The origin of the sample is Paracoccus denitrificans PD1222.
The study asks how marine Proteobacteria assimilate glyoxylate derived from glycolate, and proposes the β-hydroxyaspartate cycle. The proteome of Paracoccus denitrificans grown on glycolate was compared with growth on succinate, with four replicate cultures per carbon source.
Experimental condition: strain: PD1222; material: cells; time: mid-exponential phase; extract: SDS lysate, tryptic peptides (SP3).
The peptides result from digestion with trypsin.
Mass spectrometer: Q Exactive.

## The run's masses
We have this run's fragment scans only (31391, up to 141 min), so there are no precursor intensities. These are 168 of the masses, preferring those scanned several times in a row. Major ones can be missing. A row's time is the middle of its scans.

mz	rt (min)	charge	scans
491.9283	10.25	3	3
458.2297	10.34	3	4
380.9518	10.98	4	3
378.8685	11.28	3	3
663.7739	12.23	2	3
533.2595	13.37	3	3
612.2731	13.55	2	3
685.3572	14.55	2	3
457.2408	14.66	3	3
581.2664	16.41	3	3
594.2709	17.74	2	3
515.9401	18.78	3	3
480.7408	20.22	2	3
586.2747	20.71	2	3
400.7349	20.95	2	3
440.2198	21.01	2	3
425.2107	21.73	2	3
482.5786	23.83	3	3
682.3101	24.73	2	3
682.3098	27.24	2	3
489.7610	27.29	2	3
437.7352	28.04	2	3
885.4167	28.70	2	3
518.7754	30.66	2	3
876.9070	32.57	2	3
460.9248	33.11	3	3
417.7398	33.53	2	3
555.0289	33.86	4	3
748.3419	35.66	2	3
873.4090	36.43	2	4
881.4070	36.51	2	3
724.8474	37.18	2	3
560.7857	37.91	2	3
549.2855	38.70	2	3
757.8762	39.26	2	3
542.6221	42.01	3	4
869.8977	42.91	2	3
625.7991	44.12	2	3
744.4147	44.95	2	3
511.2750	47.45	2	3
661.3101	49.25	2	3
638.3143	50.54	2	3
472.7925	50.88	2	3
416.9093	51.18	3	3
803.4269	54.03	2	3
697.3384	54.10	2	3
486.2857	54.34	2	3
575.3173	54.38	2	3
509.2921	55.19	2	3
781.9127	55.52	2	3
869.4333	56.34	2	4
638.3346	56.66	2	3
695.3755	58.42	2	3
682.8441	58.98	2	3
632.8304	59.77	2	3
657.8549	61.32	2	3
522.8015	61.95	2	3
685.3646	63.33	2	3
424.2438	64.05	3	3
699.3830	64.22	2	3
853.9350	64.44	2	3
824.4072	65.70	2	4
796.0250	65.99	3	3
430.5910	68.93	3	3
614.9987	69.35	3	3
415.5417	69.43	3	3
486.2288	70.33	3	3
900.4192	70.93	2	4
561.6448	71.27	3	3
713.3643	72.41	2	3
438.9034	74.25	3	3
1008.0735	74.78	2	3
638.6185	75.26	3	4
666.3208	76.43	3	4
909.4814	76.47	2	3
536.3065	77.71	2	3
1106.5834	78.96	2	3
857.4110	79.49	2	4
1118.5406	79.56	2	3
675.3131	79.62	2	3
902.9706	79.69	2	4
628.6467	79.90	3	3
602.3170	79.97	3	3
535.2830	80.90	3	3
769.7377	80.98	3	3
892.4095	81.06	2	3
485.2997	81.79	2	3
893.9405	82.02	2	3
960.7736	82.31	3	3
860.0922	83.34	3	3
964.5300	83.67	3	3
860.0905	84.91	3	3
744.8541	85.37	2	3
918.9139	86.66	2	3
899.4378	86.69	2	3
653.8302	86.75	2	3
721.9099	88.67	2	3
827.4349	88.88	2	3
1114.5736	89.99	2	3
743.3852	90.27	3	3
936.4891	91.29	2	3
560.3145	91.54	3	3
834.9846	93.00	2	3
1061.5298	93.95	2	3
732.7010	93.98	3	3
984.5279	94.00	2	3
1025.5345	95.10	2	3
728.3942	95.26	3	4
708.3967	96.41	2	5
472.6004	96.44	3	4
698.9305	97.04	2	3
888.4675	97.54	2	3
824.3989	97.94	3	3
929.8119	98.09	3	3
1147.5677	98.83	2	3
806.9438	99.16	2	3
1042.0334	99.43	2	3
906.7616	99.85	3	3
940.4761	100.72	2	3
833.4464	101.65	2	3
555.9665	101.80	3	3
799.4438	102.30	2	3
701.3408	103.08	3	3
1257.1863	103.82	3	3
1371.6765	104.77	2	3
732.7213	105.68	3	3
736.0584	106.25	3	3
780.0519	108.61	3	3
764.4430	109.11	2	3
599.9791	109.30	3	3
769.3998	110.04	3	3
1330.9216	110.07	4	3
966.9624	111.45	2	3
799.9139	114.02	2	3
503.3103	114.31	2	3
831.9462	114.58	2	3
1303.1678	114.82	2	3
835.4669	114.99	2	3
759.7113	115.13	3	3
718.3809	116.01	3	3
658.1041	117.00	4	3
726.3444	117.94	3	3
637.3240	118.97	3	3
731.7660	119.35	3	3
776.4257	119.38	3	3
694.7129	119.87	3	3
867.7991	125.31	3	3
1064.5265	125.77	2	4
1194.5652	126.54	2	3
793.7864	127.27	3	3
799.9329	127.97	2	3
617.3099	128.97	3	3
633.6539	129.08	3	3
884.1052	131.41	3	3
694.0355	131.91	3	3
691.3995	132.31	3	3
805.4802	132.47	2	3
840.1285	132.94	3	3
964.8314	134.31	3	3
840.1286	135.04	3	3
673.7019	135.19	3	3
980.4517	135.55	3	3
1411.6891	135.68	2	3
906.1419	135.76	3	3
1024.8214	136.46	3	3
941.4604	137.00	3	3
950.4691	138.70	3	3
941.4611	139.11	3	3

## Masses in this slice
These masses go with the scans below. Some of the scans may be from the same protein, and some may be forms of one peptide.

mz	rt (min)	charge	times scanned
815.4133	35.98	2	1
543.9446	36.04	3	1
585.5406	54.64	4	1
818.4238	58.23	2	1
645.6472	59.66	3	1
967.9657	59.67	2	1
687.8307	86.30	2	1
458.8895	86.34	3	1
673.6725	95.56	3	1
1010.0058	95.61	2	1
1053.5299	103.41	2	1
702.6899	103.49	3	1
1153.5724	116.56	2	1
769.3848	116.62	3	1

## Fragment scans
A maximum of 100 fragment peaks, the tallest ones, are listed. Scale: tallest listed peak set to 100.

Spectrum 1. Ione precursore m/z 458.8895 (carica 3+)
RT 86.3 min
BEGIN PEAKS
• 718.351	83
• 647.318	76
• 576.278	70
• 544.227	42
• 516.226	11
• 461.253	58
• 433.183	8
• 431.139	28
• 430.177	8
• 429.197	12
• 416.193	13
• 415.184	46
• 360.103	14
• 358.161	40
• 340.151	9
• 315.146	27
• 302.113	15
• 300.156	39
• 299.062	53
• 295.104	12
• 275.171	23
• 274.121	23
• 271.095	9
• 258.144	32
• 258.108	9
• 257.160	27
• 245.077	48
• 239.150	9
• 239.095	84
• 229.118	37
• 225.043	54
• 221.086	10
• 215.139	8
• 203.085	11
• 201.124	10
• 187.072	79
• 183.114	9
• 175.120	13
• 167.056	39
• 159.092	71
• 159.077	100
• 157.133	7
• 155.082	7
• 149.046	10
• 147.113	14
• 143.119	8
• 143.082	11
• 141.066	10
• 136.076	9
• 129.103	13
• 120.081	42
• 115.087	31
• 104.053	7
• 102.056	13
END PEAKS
Peak identities:
147.11  y1 +K
275.17  y2 +Q
461.25  y3 +W
576.28  y4 +D
647.32  y5 +A
718.35  y6 +A
187.07  b2 +DA
300.16  b3 +L
415.18  b4 +D
544.23  b5 +E
129.10  y1-18
257.16  y2-18
258.14  y2-17
159.08  a2
115.09  internal-AA-28
143.08  internal-AA
201.12  internal-LD-28
229.12  internal-LD
245.08  internal-DE
258.11  internal-AAD
274.12  internal-DW-28
302.11  internal-DW
315.15  internal-WQ
340.15  internal-LDE-18
358.16  internal-LDE
429.20  internal-ALDE
102.06  immonium E
159.09  immonium W
Best match: DALDEIAADWQK [very high, 99%]
Source protein: Molybdenum ABC transporter, periplasmic molybdate-binding protein (Pden_2665, A1B5F8)

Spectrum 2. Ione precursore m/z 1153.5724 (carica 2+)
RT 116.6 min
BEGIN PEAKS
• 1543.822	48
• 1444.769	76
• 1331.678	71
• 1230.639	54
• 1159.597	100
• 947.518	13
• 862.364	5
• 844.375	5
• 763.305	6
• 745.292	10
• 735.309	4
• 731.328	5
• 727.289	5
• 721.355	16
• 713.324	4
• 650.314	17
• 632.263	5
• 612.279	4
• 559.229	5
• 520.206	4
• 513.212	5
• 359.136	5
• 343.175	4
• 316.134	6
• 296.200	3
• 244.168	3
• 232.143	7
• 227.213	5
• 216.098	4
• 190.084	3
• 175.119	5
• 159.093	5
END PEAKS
Peak identities:
175.12  y1 +R
232.14  y2 +G
650.31  y6
721.36  y7 +A
947.52  y9 +LL
1159.60  y11 +PD
1230.64  y12 +A
1331.68  y13 +T
1444.77  y14 +L
1543.82  y15 +V
520.21  b5
763.31  b7 +GW
862.36  b8 +V
343.18  y3-18
316.13  b3-18
559.23  b6-18
745.29  b7-18
844.38  b8-18
735.31  a7
359.14  internal-DGW
159.09  immonium W
Best match: MTTADGWVLTAPDLLASTTEGR [very high, 99%]
Source protein: Lipopolysaccharide export system protein LptC (Pden_2607, A1B5A0)

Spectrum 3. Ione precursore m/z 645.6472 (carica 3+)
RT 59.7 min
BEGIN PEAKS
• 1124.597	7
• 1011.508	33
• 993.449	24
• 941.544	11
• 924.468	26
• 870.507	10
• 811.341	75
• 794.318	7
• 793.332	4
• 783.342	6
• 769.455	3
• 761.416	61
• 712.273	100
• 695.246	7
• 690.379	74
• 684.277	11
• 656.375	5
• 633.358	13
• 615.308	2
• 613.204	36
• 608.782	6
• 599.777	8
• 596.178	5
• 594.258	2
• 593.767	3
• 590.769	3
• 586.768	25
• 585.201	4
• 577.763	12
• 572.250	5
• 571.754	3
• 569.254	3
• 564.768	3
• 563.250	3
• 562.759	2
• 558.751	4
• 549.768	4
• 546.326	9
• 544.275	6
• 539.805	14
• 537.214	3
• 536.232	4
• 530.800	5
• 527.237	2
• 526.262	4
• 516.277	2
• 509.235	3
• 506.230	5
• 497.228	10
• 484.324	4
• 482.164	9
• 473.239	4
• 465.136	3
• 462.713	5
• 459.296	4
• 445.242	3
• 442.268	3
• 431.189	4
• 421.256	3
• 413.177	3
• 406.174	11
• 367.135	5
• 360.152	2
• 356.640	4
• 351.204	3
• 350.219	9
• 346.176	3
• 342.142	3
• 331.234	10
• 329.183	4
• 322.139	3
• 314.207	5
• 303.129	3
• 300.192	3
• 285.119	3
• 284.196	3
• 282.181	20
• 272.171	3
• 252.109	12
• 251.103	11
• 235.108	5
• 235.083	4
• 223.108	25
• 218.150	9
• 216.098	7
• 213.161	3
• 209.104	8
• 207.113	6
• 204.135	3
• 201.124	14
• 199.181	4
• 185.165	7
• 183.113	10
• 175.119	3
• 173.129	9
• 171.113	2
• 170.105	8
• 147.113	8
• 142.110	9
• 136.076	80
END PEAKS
Peak identities:
147.11  y1 +K
218.15  y2 +A
331.23  y3 +L
459.30  y4 +Q
546.33  y5 +S
633.36  y6 +S
690.38  y7 +G
761.42  y8 +A
1011.51  y10 +SY
1124.60  y11 +I
252.11  b2 +NH
367.14  b3 +D
482.16  b4 +D
613.20  b5 +M
712.27  b6 +V
356.64  b6^2
811.34  b7 +V
406.17  b7^2
462.71  b8^2 +I
506.23  b9^2 +S
201.12  y2-17
314.21  y3-17
442.27  y4-17
235.08  b2-17
465.14  b4-17
596.18  b5-17
695.25  b6-17
793.33  b7-18
794.32  b7-17
993.45  b9-18
497.23  b9-18^2
684.28  a6
783.34  a7
185.17  internal-VI-28
207.11  internal-YA-28
213.16  internal-VI
216.10  internal-SQ
223.11  internal-SY-28
235.11  internal-YA
251.10  internal-SY
282.18  internal-VIS-18
285.12  internal-SSQ-18
300.19  internal-VIS
303.13  internal-SSQ
322.14  internal-SYA
329.18  internal-SQL
360.15  internal-GSSQ
136.08  immonium Y
Best match: NHDDMVVISYAGSSQLAK [very high, 99%]
Source protein: Molybdenum ABC transporter, periplasmic molybdate-binding protein (Pden_2665, A1B5F8)

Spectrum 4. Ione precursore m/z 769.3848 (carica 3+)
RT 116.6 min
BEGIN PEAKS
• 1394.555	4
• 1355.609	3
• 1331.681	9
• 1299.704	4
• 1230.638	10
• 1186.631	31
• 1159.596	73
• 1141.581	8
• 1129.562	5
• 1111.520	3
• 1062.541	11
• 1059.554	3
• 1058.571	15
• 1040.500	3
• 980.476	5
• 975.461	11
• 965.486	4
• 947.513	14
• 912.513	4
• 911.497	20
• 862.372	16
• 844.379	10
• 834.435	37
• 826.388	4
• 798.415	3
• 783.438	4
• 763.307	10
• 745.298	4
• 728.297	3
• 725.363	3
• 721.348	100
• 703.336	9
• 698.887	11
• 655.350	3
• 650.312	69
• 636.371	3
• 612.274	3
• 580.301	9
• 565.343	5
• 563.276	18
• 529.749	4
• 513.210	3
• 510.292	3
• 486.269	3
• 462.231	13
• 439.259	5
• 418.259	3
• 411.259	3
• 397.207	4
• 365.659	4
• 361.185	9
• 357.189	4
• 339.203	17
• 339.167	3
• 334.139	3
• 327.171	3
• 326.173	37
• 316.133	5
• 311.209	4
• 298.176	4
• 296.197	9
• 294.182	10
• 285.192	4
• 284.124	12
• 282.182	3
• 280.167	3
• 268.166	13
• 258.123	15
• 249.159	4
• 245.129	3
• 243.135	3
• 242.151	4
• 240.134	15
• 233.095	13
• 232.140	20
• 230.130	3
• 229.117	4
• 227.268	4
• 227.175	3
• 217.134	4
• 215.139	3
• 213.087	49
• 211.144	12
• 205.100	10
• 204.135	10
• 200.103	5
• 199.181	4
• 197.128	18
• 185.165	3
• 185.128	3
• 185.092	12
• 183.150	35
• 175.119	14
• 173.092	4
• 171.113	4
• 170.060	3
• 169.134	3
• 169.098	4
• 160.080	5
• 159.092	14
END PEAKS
The same neutral mass as scan 2, at another charge and at about the same time. The peaks in common include scan 2's y1, y2, y6, y7, y9, y11, y12 and y13.
Peak identities:
175.12  y1 +R
232.14  y2 +G
361.19  y3 +E
462.23  y4 +T
563.28  y5 +T
650.31  y6 +S
721.35  y7 +A
834.44  y8 +L
947.51  y9 +L
1062.54  y10 +D
1159.60  y11 +P
580.30  y11^2
1230.64  y12 +A
1331.68  y13 +T
233.10  b2 +MT
763.31  b7
862.37  b8 +V
975.46  b9 +L
703.34  y7-18
1141.58  y11-18
316.13  b3-18
745.30  b7-18
205.10  a2
169.10  internal-AP
173.09  internal-TA
185.09  internal-PD-28
185.13  internal-LA
197.13  internal-LT-18
199.18  internal-LL-28
213.09  internal-PD
215.14  internal-LT
227.18  internal-LL
229.12  internal-DL
284.12  internal-APD
326.17  internal-PDL
397.21  internal-APDL
510.29  internal-PDLLA
159.09  immonium W
Best match: MTTADGWVLTAPDLLASTTEGR [very high, 99%]
Source protein: Lipopolysaccharide export system protein LptC (Pden_2607, A1B5A0)
Apparently also in the isolation window: AAPIGAFGAFAFTIGK [z=2] - y2 204.14, b3 240.13, y6 636.37, y7 783.44, y9 911.50, y10 1058.57, y12 1186.63, y13 1299.70

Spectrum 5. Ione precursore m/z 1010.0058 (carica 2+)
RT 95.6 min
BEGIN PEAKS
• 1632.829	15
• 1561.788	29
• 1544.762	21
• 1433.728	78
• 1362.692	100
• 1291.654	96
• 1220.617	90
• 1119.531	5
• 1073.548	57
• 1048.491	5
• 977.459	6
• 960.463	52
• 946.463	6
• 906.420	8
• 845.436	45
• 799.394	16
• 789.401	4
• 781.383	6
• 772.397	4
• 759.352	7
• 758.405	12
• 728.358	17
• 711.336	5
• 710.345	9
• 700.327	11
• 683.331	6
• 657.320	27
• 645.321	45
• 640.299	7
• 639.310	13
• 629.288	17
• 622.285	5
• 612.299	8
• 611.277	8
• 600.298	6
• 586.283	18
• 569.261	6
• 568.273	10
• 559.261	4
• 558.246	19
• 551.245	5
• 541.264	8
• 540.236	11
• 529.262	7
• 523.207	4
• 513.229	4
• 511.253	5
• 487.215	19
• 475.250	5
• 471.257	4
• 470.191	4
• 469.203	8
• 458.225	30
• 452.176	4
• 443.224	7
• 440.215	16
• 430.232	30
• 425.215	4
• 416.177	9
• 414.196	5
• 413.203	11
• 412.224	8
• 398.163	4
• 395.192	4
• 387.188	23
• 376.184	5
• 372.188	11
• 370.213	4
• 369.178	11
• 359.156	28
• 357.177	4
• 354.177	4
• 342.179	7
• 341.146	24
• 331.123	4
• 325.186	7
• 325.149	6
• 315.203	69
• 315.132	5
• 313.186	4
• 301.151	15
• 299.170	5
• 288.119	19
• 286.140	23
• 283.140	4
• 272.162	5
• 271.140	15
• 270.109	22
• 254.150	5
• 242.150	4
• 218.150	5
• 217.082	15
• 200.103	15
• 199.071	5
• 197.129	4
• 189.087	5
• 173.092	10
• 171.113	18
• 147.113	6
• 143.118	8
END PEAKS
Peak identities:
147.11  y1 +K
218.15  y2 +A
315.20  y3 +P
430.23  y4 +D
645.32  y6 +SQ
758.41  y7 +L
845.44  y8 +S
960.46  y9 +D
1073.55  y10 +L
1220.62  y11 +F
1291.65  y12 +A
1362.69  y13 +A
1433.73  y14 +A
1561.79  y15 +Q
1632.83  y16 +A
171.11  b2 +VA
286.14  b3 +D
387.19  b4 +T
458.23  b5 +A
586.28  b6 +Q
657.32  b7 +A
728.36  b8 +A
799.39  b9 +A
946.46  b10 +F
412.22  y4-18
413.20  y4-17
541.26  y5-17
1544.76  y15-17
772.40  y15-18^2
369.18  b4-18
440.22  b5-18
568.27  b6-18
569.26  b6-17
639.31  b7-18
640.30  b7-17
710.35  b8-18
711.34  b8-17
143.12  a2
173.09  internal-TA
189.09  internal-DT-28
199.07  internal-DT-18
200.10  internal-AQ
217.08  internal-DT
270.11  internal-ADT-18
271.14  internal-AQA
283.14  internal-TAQ-18
288.12  internal-ADT
301.15  internal-TAQ
331.12  internal-SQD
341.15  internal-QDP
342.18  internal-AQAA
359.16  internal-ADTA
372.19  internal-TAQA
376.18  internal-FLD
416.18  internal-DTAQ
Best match: VADTAQAAAFLDSLSQDPAK [very high, 99%]
Source protein: Molybdenum ABC transporter, periplasmic molybdate-binding protein (Pden_2665, A1B5F8)

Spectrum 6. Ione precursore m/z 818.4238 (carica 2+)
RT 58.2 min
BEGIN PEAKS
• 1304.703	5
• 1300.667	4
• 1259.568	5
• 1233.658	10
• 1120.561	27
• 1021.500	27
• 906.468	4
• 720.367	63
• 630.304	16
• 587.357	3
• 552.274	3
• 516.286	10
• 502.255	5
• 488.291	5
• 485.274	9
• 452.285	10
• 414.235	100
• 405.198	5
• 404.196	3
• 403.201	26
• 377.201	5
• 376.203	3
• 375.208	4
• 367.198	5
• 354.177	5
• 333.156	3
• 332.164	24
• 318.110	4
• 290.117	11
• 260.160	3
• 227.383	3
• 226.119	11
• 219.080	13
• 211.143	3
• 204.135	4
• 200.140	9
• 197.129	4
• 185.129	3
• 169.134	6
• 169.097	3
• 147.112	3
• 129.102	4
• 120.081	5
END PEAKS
Peak identities:
147.11  y1 +K
204.14  y2 +G
367.20  y3 +Y
552.27  y5 +GQ
720.37  y7 +PA
906.47  y9 +SV
1021.50  y10 +D
1120.56  y11 +V
1233.66  y12 +L
185.13  b2 +LA
332.16  b3 +M(ox)
403.20  b4 +A
516.29  b5 +L
129.10  y1-18
452.29  b5-64
375.21  a4
488.29  a5
169.10  internal-PA
169.13  internal-VP-28
197.13  internal-VP
219.08  internal-AM(ox)
226.12  internal-PAG
290.12  internal-AM(ox)A
354.18  internal-PAGQ
Best match: LAM(ox)ALVDSVPAGQYGK [very high, 99%]
Source protein: Molybdenum ABC transporter, periplasmic molybdate-binding protein (Pden_2665, A1B5F8)

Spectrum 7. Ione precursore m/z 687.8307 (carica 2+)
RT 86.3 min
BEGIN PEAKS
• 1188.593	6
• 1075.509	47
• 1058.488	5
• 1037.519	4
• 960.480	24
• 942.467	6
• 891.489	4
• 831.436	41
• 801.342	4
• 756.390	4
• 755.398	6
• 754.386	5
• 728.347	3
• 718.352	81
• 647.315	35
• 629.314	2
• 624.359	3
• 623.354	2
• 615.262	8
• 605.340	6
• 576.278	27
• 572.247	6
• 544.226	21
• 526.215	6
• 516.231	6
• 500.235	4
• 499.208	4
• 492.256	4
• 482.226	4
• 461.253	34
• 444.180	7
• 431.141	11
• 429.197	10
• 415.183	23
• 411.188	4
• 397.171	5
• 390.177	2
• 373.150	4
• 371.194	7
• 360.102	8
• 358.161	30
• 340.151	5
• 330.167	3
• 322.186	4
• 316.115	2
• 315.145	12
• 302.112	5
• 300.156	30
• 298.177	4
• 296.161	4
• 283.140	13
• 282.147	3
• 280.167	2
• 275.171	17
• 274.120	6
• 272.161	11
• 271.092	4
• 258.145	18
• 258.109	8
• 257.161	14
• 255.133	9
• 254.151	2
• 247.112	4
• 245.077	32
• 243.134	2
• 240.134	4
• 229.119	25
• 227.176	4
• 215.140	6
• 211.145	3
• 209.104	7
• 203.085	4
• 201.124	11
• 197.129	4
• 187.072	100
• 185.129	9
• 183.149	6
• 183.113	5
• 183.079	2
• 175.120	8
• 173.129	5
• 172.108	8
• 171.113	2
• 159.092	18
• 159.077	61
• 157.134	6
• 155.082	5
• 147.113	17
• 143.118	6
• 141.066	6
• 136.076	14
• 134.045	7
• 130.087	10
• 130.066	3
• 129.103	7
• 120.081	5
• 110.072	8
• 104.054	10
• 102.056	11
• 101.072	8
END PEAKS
The same neutral mass as scan 1, at another charge and at about the same time. The peaks in common include that scan's b4, b5, y1, y2, y3, y4, y5 and y6.
Peak identities:
147.11  y1 +K
275.17  y2 +Q
461.25  y3 +W
576.28  y4 +D
647.32  y5 +A
718.35  y6 +A
831.44  y7 +I
960.48  y8 +E
1075.51  y9 +D
1188.59  y10 +L
187.07  b2 +DA
300.16  b3 +L
415.18  b4 +D
544.23  b5 +E
728.35  b7 +IA
129.10  y1-18
130.09  y1-17
257.16  y2-18
258.15  y2-17
942.47  y8-18
1058.49  y9-17
282.15  b3-18
397.17  b4-18
526.22  b5-18
159.08  a2
272.16  a3
516.23  a5
157.13  internal-AL-28
185.13  internal-AL
201.12  internal-LD-28
215.14  internal-EI-28
229.12  internal-LD
243.13  internal-EI
245.08  internal-DE
258.11  internal-AAD
274.12  internal-DW-28
302.11  internal-DW
315.15  internal-WQ
340.15  internal-LDE-18
358.16  internal-LDE
371.19  internal-IAAD
373.15  internal-ADW
429.20  internal-ALDE
101.07  immonium Q
102.06  immonium E
159.09  immonium W
Best match: DALDEIAADWQK [very high, 99%]
Source protein: Molybdenum ABC transporter, periplasmic molybdate-binding protein (Pden_2665, A1B5F8)

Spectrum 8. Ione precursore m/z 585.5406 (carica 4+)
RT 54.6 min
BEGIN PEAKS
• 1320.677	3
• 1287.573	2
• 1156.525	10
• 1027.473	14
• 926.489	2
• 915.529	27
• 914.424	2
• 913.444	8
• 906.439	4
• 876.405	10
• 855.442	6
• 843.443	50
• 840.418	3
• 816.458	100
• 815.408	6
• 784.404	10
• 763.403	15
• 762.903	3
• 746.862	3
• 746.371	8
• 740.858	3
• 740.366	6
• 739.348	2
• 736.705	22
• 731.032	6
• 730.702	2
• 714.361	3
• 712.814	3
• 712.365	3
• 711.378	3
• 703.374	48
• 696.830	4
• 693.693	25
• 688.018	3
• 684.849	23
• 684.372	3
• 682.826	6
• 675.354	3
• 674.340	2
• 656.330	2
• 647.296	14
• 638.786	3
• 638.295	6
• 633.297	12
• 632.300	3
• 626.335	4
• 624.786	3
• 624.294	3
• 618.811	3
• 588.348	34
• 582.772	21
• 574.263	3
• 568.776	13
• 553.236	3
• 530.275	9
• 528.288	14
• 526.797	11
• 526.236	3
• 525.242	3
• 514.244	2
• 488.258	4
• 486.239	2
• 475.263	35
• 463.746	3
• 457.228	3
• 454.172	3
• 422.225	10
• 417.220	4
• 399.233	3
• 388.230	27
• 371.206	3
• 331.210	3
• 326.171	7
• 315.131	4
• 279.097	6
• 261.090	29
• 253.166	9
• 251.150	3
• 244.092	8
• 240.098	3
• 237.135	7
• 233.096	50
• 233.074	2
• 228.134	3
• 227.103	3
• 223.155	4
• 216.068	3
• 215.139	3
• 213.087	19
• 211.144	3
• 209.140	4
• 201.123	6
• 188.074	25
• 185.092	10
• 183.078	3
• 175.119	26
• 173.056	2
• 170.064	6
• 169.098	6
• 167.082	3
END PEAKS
Peak identities:
175.12  y1 +R
331.21  y3 +GV
388.23  y4 +G
475.26  y5 +S
588.35  y6 +L
703.37  y7 +D
816.46  y8 +L
915.53  y9 +V
526.80  y10^2 +H
684.85  y14^2
693.69  y20^3
736.71  y21^3 +E
261.09  b2 +ME
530.28  b4 +LR
714.36  b6 +PS
486.24  b8^2 +EQ
1287.57  b12
712.81  b13^2 +H
876.41  b16^2 +VLD
371.21  y4-17
740.37  y15-17^2
233.10  a2
167.08  internal-PS-18
173.06  internal-GD
185.09  internal-PS
201.12  internal-LS
209.14  internal-HV-28
237.14  internal-HV
315.13  internal-EQG
399.23  internal-ELR
Best match: MELRPSEQGSGDHVLDLSGGVR [very high, 99%]
Source protein: Lipopolysaccharide export system protein LptC (Pden_2607, A1B5A0)
Apparently also in the isolation window: DPLPAFPQQR [z=2] - b2 213.09, b3 326.17, y4 528.29, y5 675.35, y7 843.44

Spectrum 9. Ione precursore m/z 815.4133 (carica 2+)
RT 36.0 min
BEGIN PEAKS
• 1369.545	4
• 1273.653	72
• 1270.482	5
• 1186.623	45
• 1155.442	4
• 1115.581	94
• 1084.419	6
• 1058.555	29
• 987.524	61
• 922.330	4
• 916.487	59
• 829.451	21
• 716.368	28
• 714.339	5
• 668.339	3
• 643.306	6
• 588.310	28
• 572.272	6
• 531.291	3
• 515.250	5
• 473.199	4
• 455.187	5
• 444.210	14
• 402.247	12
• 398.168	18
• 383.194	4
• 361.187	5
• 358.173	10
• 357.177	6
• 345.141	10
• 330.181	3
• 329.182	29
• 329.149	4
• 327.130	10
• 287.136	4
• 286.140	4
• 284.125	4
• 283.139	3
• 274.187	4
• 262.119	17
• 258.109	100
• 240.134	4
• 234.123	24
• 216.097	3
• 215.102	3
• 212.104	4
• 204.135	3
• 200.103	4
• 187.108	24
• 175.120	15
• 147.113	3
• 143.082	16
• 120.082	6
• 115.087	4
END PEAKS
Peak identities:
175.12  y1 +R
274.19  y2 +V
402.25  y3 +Q
531.29  y4 +E
588.31  y5 +G
716.37  y6 +Q
829.45  y7 +L
916.49  y8 +S
987.52  y9 +A
1058.56  y10 +A
1115.58  y11 +G
1186.62  y12 +A
1273.65  y13 +S
143.08  b2 +AA
258.11  b3 +D
357.18  b4 +V
444.21  b5 +S
515.25  b6 +A
572.27  b7 +G
643.31  b8 +A
714.34  b9 +A
115.09  a2
329.18  a4
187.11  internal-VS
200.10  internal-AGA
215.10  internal-DV
216.10  internal-SAG
286.14  internal-ADV
287.14  internal-SAGA
Best match: AADVSAGAASLQGEQVR [very high, 99%]
Source protein: Lipopolysaccharide export system protein LptC (Pden_2607, A1B5A0)

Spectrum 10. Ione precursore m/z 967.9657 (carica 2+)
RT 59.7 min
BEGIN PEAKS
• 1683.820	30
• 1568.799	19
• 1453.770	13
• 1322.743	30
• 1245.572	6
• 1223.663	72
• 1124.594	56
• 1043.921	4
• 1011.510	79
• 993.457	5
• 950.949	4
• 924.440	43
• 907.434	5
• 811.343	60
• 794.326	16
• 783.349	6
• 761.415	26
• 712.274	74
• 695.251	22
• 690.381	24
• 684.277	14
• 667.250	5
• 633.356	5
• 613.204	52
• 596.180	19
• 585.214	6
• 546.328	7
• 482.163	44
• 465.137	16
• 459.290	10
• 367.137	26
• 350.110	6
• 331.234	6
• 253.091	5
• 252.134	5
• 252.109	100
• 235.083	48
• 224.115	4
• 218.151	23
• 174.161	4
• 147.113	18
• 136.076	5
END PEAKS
The same neutral mass as scan 3, in a different charge state and at about the same time. The peaks in common include scan 3's y3, y4, y5, y6, y7, y8, y10 and y11.
Peak identities:
147.11  y1 +K
218.15  y2 +A
331.23  y3 +L
459.29  y4 +Q
546.33  y5 +S
633.36  y6 +S
690.38  y7 +G
761.42  y8 +A
1011.51  y10 +SY
1124.59  y11 +I
1223.66  y12 +V
1322.74  y13 +V
1453.77  y14 +M
1568.80  y15 +D
1683.82  y16 +D
252.11  b2 +NH
367.14  b3 +D
482.16  b4 +D
613.20  b5 +M
712.27  b6 +V
811.34  b7 +V
1245.57  b11
235.08  b2-17
350.11  b3-17
465.14  b4-17
596.18  b5-17
695.25  b6-17
993.46  b9-18
224.12  a2
684.28  a6
783.35  a7
253.09  internal-HD
136.08  immonium Y
Best match: NHDDMVVISYAGSSQLAK [very high, 99%]
Source protein: Molybdenum ABC transporter, periplasmic molybdate-binding protein (Pden_2665, A1B5F8)

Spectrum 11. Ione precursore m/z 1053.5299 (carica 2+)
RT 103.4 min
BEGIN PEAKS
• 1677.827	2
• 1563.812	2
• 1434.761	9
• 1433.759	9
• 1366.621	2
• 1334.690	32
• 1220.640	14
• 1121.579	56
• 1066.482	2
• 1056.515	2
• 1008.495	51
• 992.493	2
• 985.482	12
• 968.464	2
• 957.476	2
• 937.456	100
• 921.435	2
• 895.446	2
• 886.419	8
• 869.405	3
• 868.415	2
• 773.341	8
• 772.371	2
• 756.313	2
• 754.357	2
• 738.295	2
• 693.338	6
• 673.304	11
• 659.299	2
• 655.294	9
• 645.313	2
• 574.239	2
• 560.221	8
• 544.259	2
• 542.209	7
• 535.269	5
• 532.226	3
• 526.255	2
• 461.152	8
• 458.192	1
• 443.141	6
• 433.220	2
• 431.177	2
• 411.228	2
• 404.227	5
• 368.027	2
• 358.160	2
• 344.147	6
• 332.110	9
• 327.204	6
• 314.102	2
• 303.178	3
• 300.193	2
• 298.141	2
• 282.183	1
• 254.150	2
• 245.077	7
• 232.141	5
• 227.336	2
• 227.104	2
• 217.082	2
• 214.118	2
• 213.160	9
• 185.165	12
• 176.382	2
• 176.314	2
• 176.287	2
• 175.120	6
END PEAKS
Peak identities:
175.12  y1 +R
232.14  y2 +G
303.18  y3 +A
404.23  y4 +T
535.27  y5 +M
693.34  y7 +GT
937.46  y9 +PF
1008.50  y10 +A
1121.58  y11 +L
1220.64  y12 +V
1334.69  y13 +N
1433.76  y14 +V
1677.83  y16 +DE
213.16  b2 +LV
300.19  b3 +S
544.26  b5 +ED
673.30  b6 +E
772.37  b7 +V
886.42  b8 +N
985.48  b9 +V
282.18  b3-18
411.23  b4-18
526.26  b5-18
655.29  b6-18
754.36  b7-18
868.42  b8-18
968.46  b9-17
185.17  a2
645.31  a6
214.12  internal-VN
217.08  internal-SE
245.08  internal-ED
327.20  internal-NVL
332.11  internal-SED
344.15  internal-DEV
431.18  internal-VSED
458.19  internal-DEVN
461.15  internal-SEDE
1434.76  y14+i
Best match: LVSEDEVNVLAPFGTMTAGR [very high, 99%]
Source protein: Lipopolysaccharide export system protein LptC (Pden_2607, A1B5A0)

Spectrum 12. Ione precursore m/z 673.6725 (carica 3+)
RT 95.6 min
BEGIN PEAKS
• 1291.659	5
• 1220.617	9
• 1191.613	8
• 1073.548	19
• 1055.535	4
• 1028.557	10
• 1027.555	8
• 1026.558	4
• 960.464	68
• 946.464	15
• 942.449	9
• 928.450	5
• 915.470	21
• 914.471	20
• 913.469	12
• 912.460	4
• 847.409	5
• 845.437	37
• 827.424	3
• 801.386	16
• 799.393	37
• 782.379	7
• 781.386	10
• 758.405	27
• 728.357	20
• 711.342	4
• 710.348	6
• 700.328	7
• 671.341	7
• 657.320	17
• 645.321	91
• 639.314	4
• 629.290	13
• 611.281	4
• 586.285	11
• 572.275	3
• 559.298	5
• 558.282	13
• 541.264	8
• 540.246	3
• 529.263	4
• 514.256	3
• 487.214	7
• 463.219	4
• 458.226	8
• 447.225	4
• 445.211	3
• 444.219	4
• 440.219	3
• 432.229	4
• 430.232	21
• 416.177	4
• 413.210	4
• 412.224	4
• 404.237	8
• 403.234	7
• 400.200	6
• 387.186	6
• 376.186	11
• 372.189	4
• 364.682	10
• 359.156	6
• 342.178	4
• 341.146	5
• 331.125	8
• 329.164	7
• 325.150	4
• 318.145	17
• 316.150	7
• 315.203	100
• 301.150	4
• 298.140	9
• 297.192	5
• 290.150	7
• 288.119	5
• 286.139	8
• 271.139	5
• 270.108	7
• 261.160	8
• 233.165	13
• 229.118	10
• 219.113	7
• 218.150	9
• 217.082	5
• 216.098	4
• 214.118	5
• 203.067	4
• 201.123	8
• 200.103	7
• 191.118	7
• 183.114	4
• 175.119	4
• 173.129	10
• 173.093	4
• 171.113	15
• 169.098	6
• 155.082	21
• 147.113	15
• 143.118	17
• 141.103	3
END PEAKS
Same neutral mass as scan 5, at another charge and at about the same time. Shared peaks include scan 5's y4, y6, y7, y8, y9, y10, y11 and y12.
Peak identities:
147.11  y1 +K
218.15  y2 +A
315.20  y3 +P
430.23  y4 +D
645.32  y6 +SQ
758.41  y7 +L
845.44  y8 +S
960.46  y9 +D
1073.55  y10 +L
1220.62  y11 +F
1291.66  y12 +A
171.11  b2 +VA
286.14  b3 +D
387.19  b4 +T
458.23  b5 +A
586.29  b6 +Q
657.32  b7 +A
728.36  b8 +A
799.39  b9 +A
946.46  b10 +F
201.12  y2-17
297.19  y3-18
541.26  y5-17
827.42  y8-18
942.45  y9-18
1055.54  y10-18
440.22  b5-18
639.31  b7-18
710.35  b8-18
928.45  b10-18
143.12  a2
141.10  internal-PA-28
155.08  internal-TA-18
169.10  internal-PA
173.09  internal-TA
191.12  internal-AF-28
200.10  internal-AQ
203.07  internal-DS
214.12  internal-AAA
216.10  internal-SQ
217.08  internal-DT
219.11  internal-AF
229.12  internal-LD
233.17  internal-FL-28
261.16  internal-FL
270.11  internal-ADT-18
271.14  internal-AQA
288.12  internal-ADT
290.15  internal-AAF
298.14  internal-LDS-18
301.15  internal-TAQ
316.15  internal-LDS
331.13  internal-SQD
341.15  internal-QDP
342.18  internal-AQAA
359.16  internal-ADTA
372.19  internal-TAQA
376.19  internal-FLD
403.23  internal-AAFL
416.18  internal-DTAQ
447.23  internal-AFLD
463.22  internal-FLDS
Best match: VADTAQAAAFLDSLSQDPAK [very high, 99%]
Source protein: Molybdenum ABC transporter, periplasmic molybdate-binding protein (Pden_2665, A1B5F8)

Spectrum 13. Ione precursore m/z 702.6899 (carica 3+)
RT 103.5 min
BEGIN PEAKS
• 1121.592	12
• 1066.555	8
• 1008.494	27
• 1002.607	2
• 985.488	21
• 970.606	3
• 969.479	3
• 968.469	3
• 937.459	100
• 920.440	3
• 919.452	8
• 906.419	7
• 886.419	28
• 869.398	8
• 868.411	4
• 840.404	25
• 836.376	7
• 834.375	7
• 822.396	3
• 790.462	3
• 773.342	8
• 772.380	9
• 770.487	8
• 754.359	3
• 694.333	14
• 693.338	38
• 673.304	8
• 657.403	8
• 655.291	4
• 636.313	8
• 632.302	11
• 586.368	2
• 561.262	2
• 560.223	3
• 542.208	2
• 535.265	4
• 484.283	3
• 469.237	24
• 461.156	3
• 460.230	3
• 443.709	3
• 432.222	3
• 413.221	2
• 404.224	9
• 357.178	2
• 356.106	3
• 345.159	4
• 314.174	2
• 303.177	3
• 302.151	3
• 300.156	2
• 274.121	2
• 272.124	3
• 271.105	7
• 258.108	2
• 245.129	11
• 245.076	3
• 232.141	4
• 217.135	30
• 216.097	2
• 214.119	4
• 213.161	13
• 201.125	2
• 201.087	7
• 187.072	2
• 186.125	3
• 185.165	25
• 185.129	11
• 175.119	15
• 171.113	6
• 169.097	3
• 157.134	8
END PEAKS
The same neutral mass as scan 11, in a different charge state and at about the same time. Recurring here: that scan's y2, y3, y4, y5, y7, y9, y10 and y11.
Peak identities:
175.12  y1 +R
232.14  y2 +G
303.18  y3 +A
404.22  y4 +T
535.27  y5 +M
636.31  y6 +T
693.34  y7 +G
840.40  y8 +F
937.46  y9 +P
469.24  y9^2
1008.49  y10 +A
1121.59  y11 +L
213.16  b2 +LV
673.30  b6
772.38  b7 +V
886.42  b8 +N
985.49  b9 +V
822.40  y8-18
919.45  y9-18
920.44  y9-17
460.23  y9-18^2
655.29  b6-18
754.36  b7-18
868.41  b8-18
869.40  b8-17
968.47  b9-17
185.17  a2
169.10  internal-AP
186.13  internal-VN-28
214.12  internal-VN
217.14  internal-PF-28
245.08  internal-ED
245.13  internal-PF
302.15  internal-PFG
461.16  internal-SEDE
969.48  b9-17+i
Best match: LVSEDEVNVLAPFGTMTAGR [very high, 99%]
Source protein: Lipopolysaccharide export system protein LptC (Pden_2607, A1B5A0)
Apparently also in the isolation window: IAEAVVAVEEDAAMAAEAEGR [z=3] - b2 185.13, b3 314.17, y4 432.22, y5 561.26, y6 632.30, y8 834.38

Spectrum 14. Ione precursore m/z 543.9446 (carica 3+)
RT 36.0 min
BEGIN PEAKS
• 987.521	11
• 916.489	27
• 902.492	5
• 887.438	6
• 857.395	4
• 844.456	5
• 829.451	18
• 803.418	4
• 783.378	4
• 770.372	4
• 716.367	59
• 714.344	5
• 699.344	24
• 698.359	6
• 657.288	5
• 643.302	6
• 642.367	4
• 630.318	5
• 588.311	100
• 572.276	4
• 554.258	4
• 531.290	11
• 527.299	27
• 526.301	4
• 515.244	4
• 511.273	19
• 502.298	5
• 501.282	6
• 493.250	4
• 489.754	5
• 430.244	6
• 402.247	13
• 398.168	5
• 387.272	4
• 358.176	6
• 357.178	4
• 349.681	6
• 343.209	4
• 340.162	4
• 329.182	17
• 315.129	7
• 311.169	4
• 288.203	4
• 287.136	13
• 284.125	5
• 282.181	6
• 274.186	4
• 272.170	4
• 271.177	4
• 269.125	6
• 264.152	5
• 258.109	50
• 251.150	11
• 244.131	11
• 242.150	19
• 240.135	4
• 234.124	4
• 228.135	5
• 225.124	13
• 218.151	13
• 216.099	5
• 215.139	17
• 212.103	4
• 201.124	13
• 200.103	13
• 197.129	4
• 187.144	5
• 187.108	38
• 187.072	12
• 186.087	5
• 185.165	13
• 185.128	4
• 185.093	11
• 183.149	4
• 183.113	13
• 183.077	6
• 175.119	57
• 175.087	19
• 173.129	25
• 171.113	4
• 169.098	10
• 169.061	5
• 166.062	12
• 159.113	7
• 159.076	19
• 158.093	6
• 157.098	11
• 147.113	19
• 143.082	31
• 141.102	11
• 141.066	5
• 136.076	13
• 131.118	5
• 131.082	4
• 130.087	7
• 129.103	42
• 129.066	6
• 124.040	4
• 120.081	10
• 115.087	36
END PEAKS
Same neutral mass as scan 9, at another charge and at about the same time. Shared peaks include that scan's y2, y3, y4, y5, y6, y7, y8 and y9.
Peak identities:
175.12  y1 +R
274.19  y2 +V
402.25  y3 +Q
531.29  y4 +E
588.31  y5 +G
716.37  y6 +Q
829.45  y7 +L
916.49  y8 +S
987.52  y9 +A
143.08  b2 +AA
258.11  b3 +D
357.18  b4 +V
515.24  b6 +SA
572.28  b7 +G
643.30  b8 +A
714.34  b9 +A
158.09  y1-17
698.36  y6-18
699.34  y6-17
349.68  y6-18^2
554.26  b7-18
115.09  a2
329.18  a4
129.07  internal-AG
131.08  internal-SA-28
141.07  internal-SA-18
159.08  internal-SA
159.11  internal-VS-28
169.10  internal-VS-18
173.13  internal-SL-28
183.11  internal-SL-18
186.09  internal-QG
187.07  internal-AD
187.11  internal-VS
200.10  internal-AGA
201.12  internal-SL
216.10  internal-SAG
228.14  internal-QV
242.15  internal-LQ
287.14  internal-SAGA
315.13  internal-QGE
Best match: AADVSAGAASLQGEQVR [very high, 99%]
Source protein: Lipopolysaccharide export system protein LptC (Pden_2607, A1B5A0)

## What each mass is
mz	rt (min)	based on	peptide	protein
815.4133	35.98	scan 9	AADVSAGAASLQGEQVR	Lipopolysaccharide export system protein LptC (A1B5A0)
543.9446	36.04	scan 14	AADVSAGAASLQGEQVR	Lipopolysaccharide export system protein LptC (A1B5A0)
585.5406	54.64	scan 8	MELRPSEQGSGDHVLDLSGGVR	Lipopolysaccharide export system protein LptC (A1B5A0)
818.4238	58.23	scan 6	LAM(ox)ALVDSVPAGQYGK	Molybdenum ABC transporter, periplasmic molybdate-binding protein (A1B5F8)
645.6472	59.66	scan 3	NHDDMVVISYAGSSQLAK	Molybdenum ABC transporter, periplasmic molybdate-binding protein (A1B5F8)
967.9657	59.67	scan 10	NHDDMVVISYAGSSQLAK	Molybdenum ABC transporter, periplasmic molybdate-binding protein (A1B5F8)
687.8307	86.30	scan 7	DALDEIAADWQK	Molybdenum ABC transporter, periplasmic molybdate-binding protein (A1B5F8)
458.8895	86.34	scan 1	DALDEIAADWQK	Molybdenum ABC transporter, periplasmic molybdate-binding protein (A1B5F8)
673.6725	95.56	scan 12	VADTAQAAAFLDSLSQDPAK	Molybdenum ABC transporter, periplasmic molybdate-binding protein (A1B5F8)
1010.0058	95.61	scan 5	VADTAQAAAFLDSLSQDPAK	Molybdenum ABC transporter, periplasmic molybdate-binding protein (A1B5F8)
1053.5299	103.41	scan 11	LVSEDEVNVLAPFGTMTAGR	Lipopolysaccharide export system protein LptC (A1B5A0)
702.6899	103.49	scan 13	LVSEDEVNVLAPFGTMTAGR	Lipopolysaccharide export system protein LptC (A1B5A0)
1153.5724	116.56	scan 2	MTTADGWVLTAPDLLASTTEGR	Lipopolysaccharide export system protein LptC (A1B5A0)
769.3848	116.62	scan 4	MTTADGWVLTAPDLLASTTEGR	Lipopolysaccharide export system protein LptC (A1B5A0)

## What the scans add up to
- Scans 1, 3, 5, 6, 7, 10 and 12: 4 peptides of Molybdenum ABC transporter, periplasmic molybdate-binding protein (Pden_2665, A1B5F8). These scans cover residues 32-61, 127-142 and 215-234 of its 246 residues.
- Scans 2, 4, 8, 9, 11, 13 and 14: 4 peptides of Lipopolysaccharide export system protein LptC (Pden_2607, A1B5A0). These scans cover residues 102-118 and 125-188 of its 193 residues.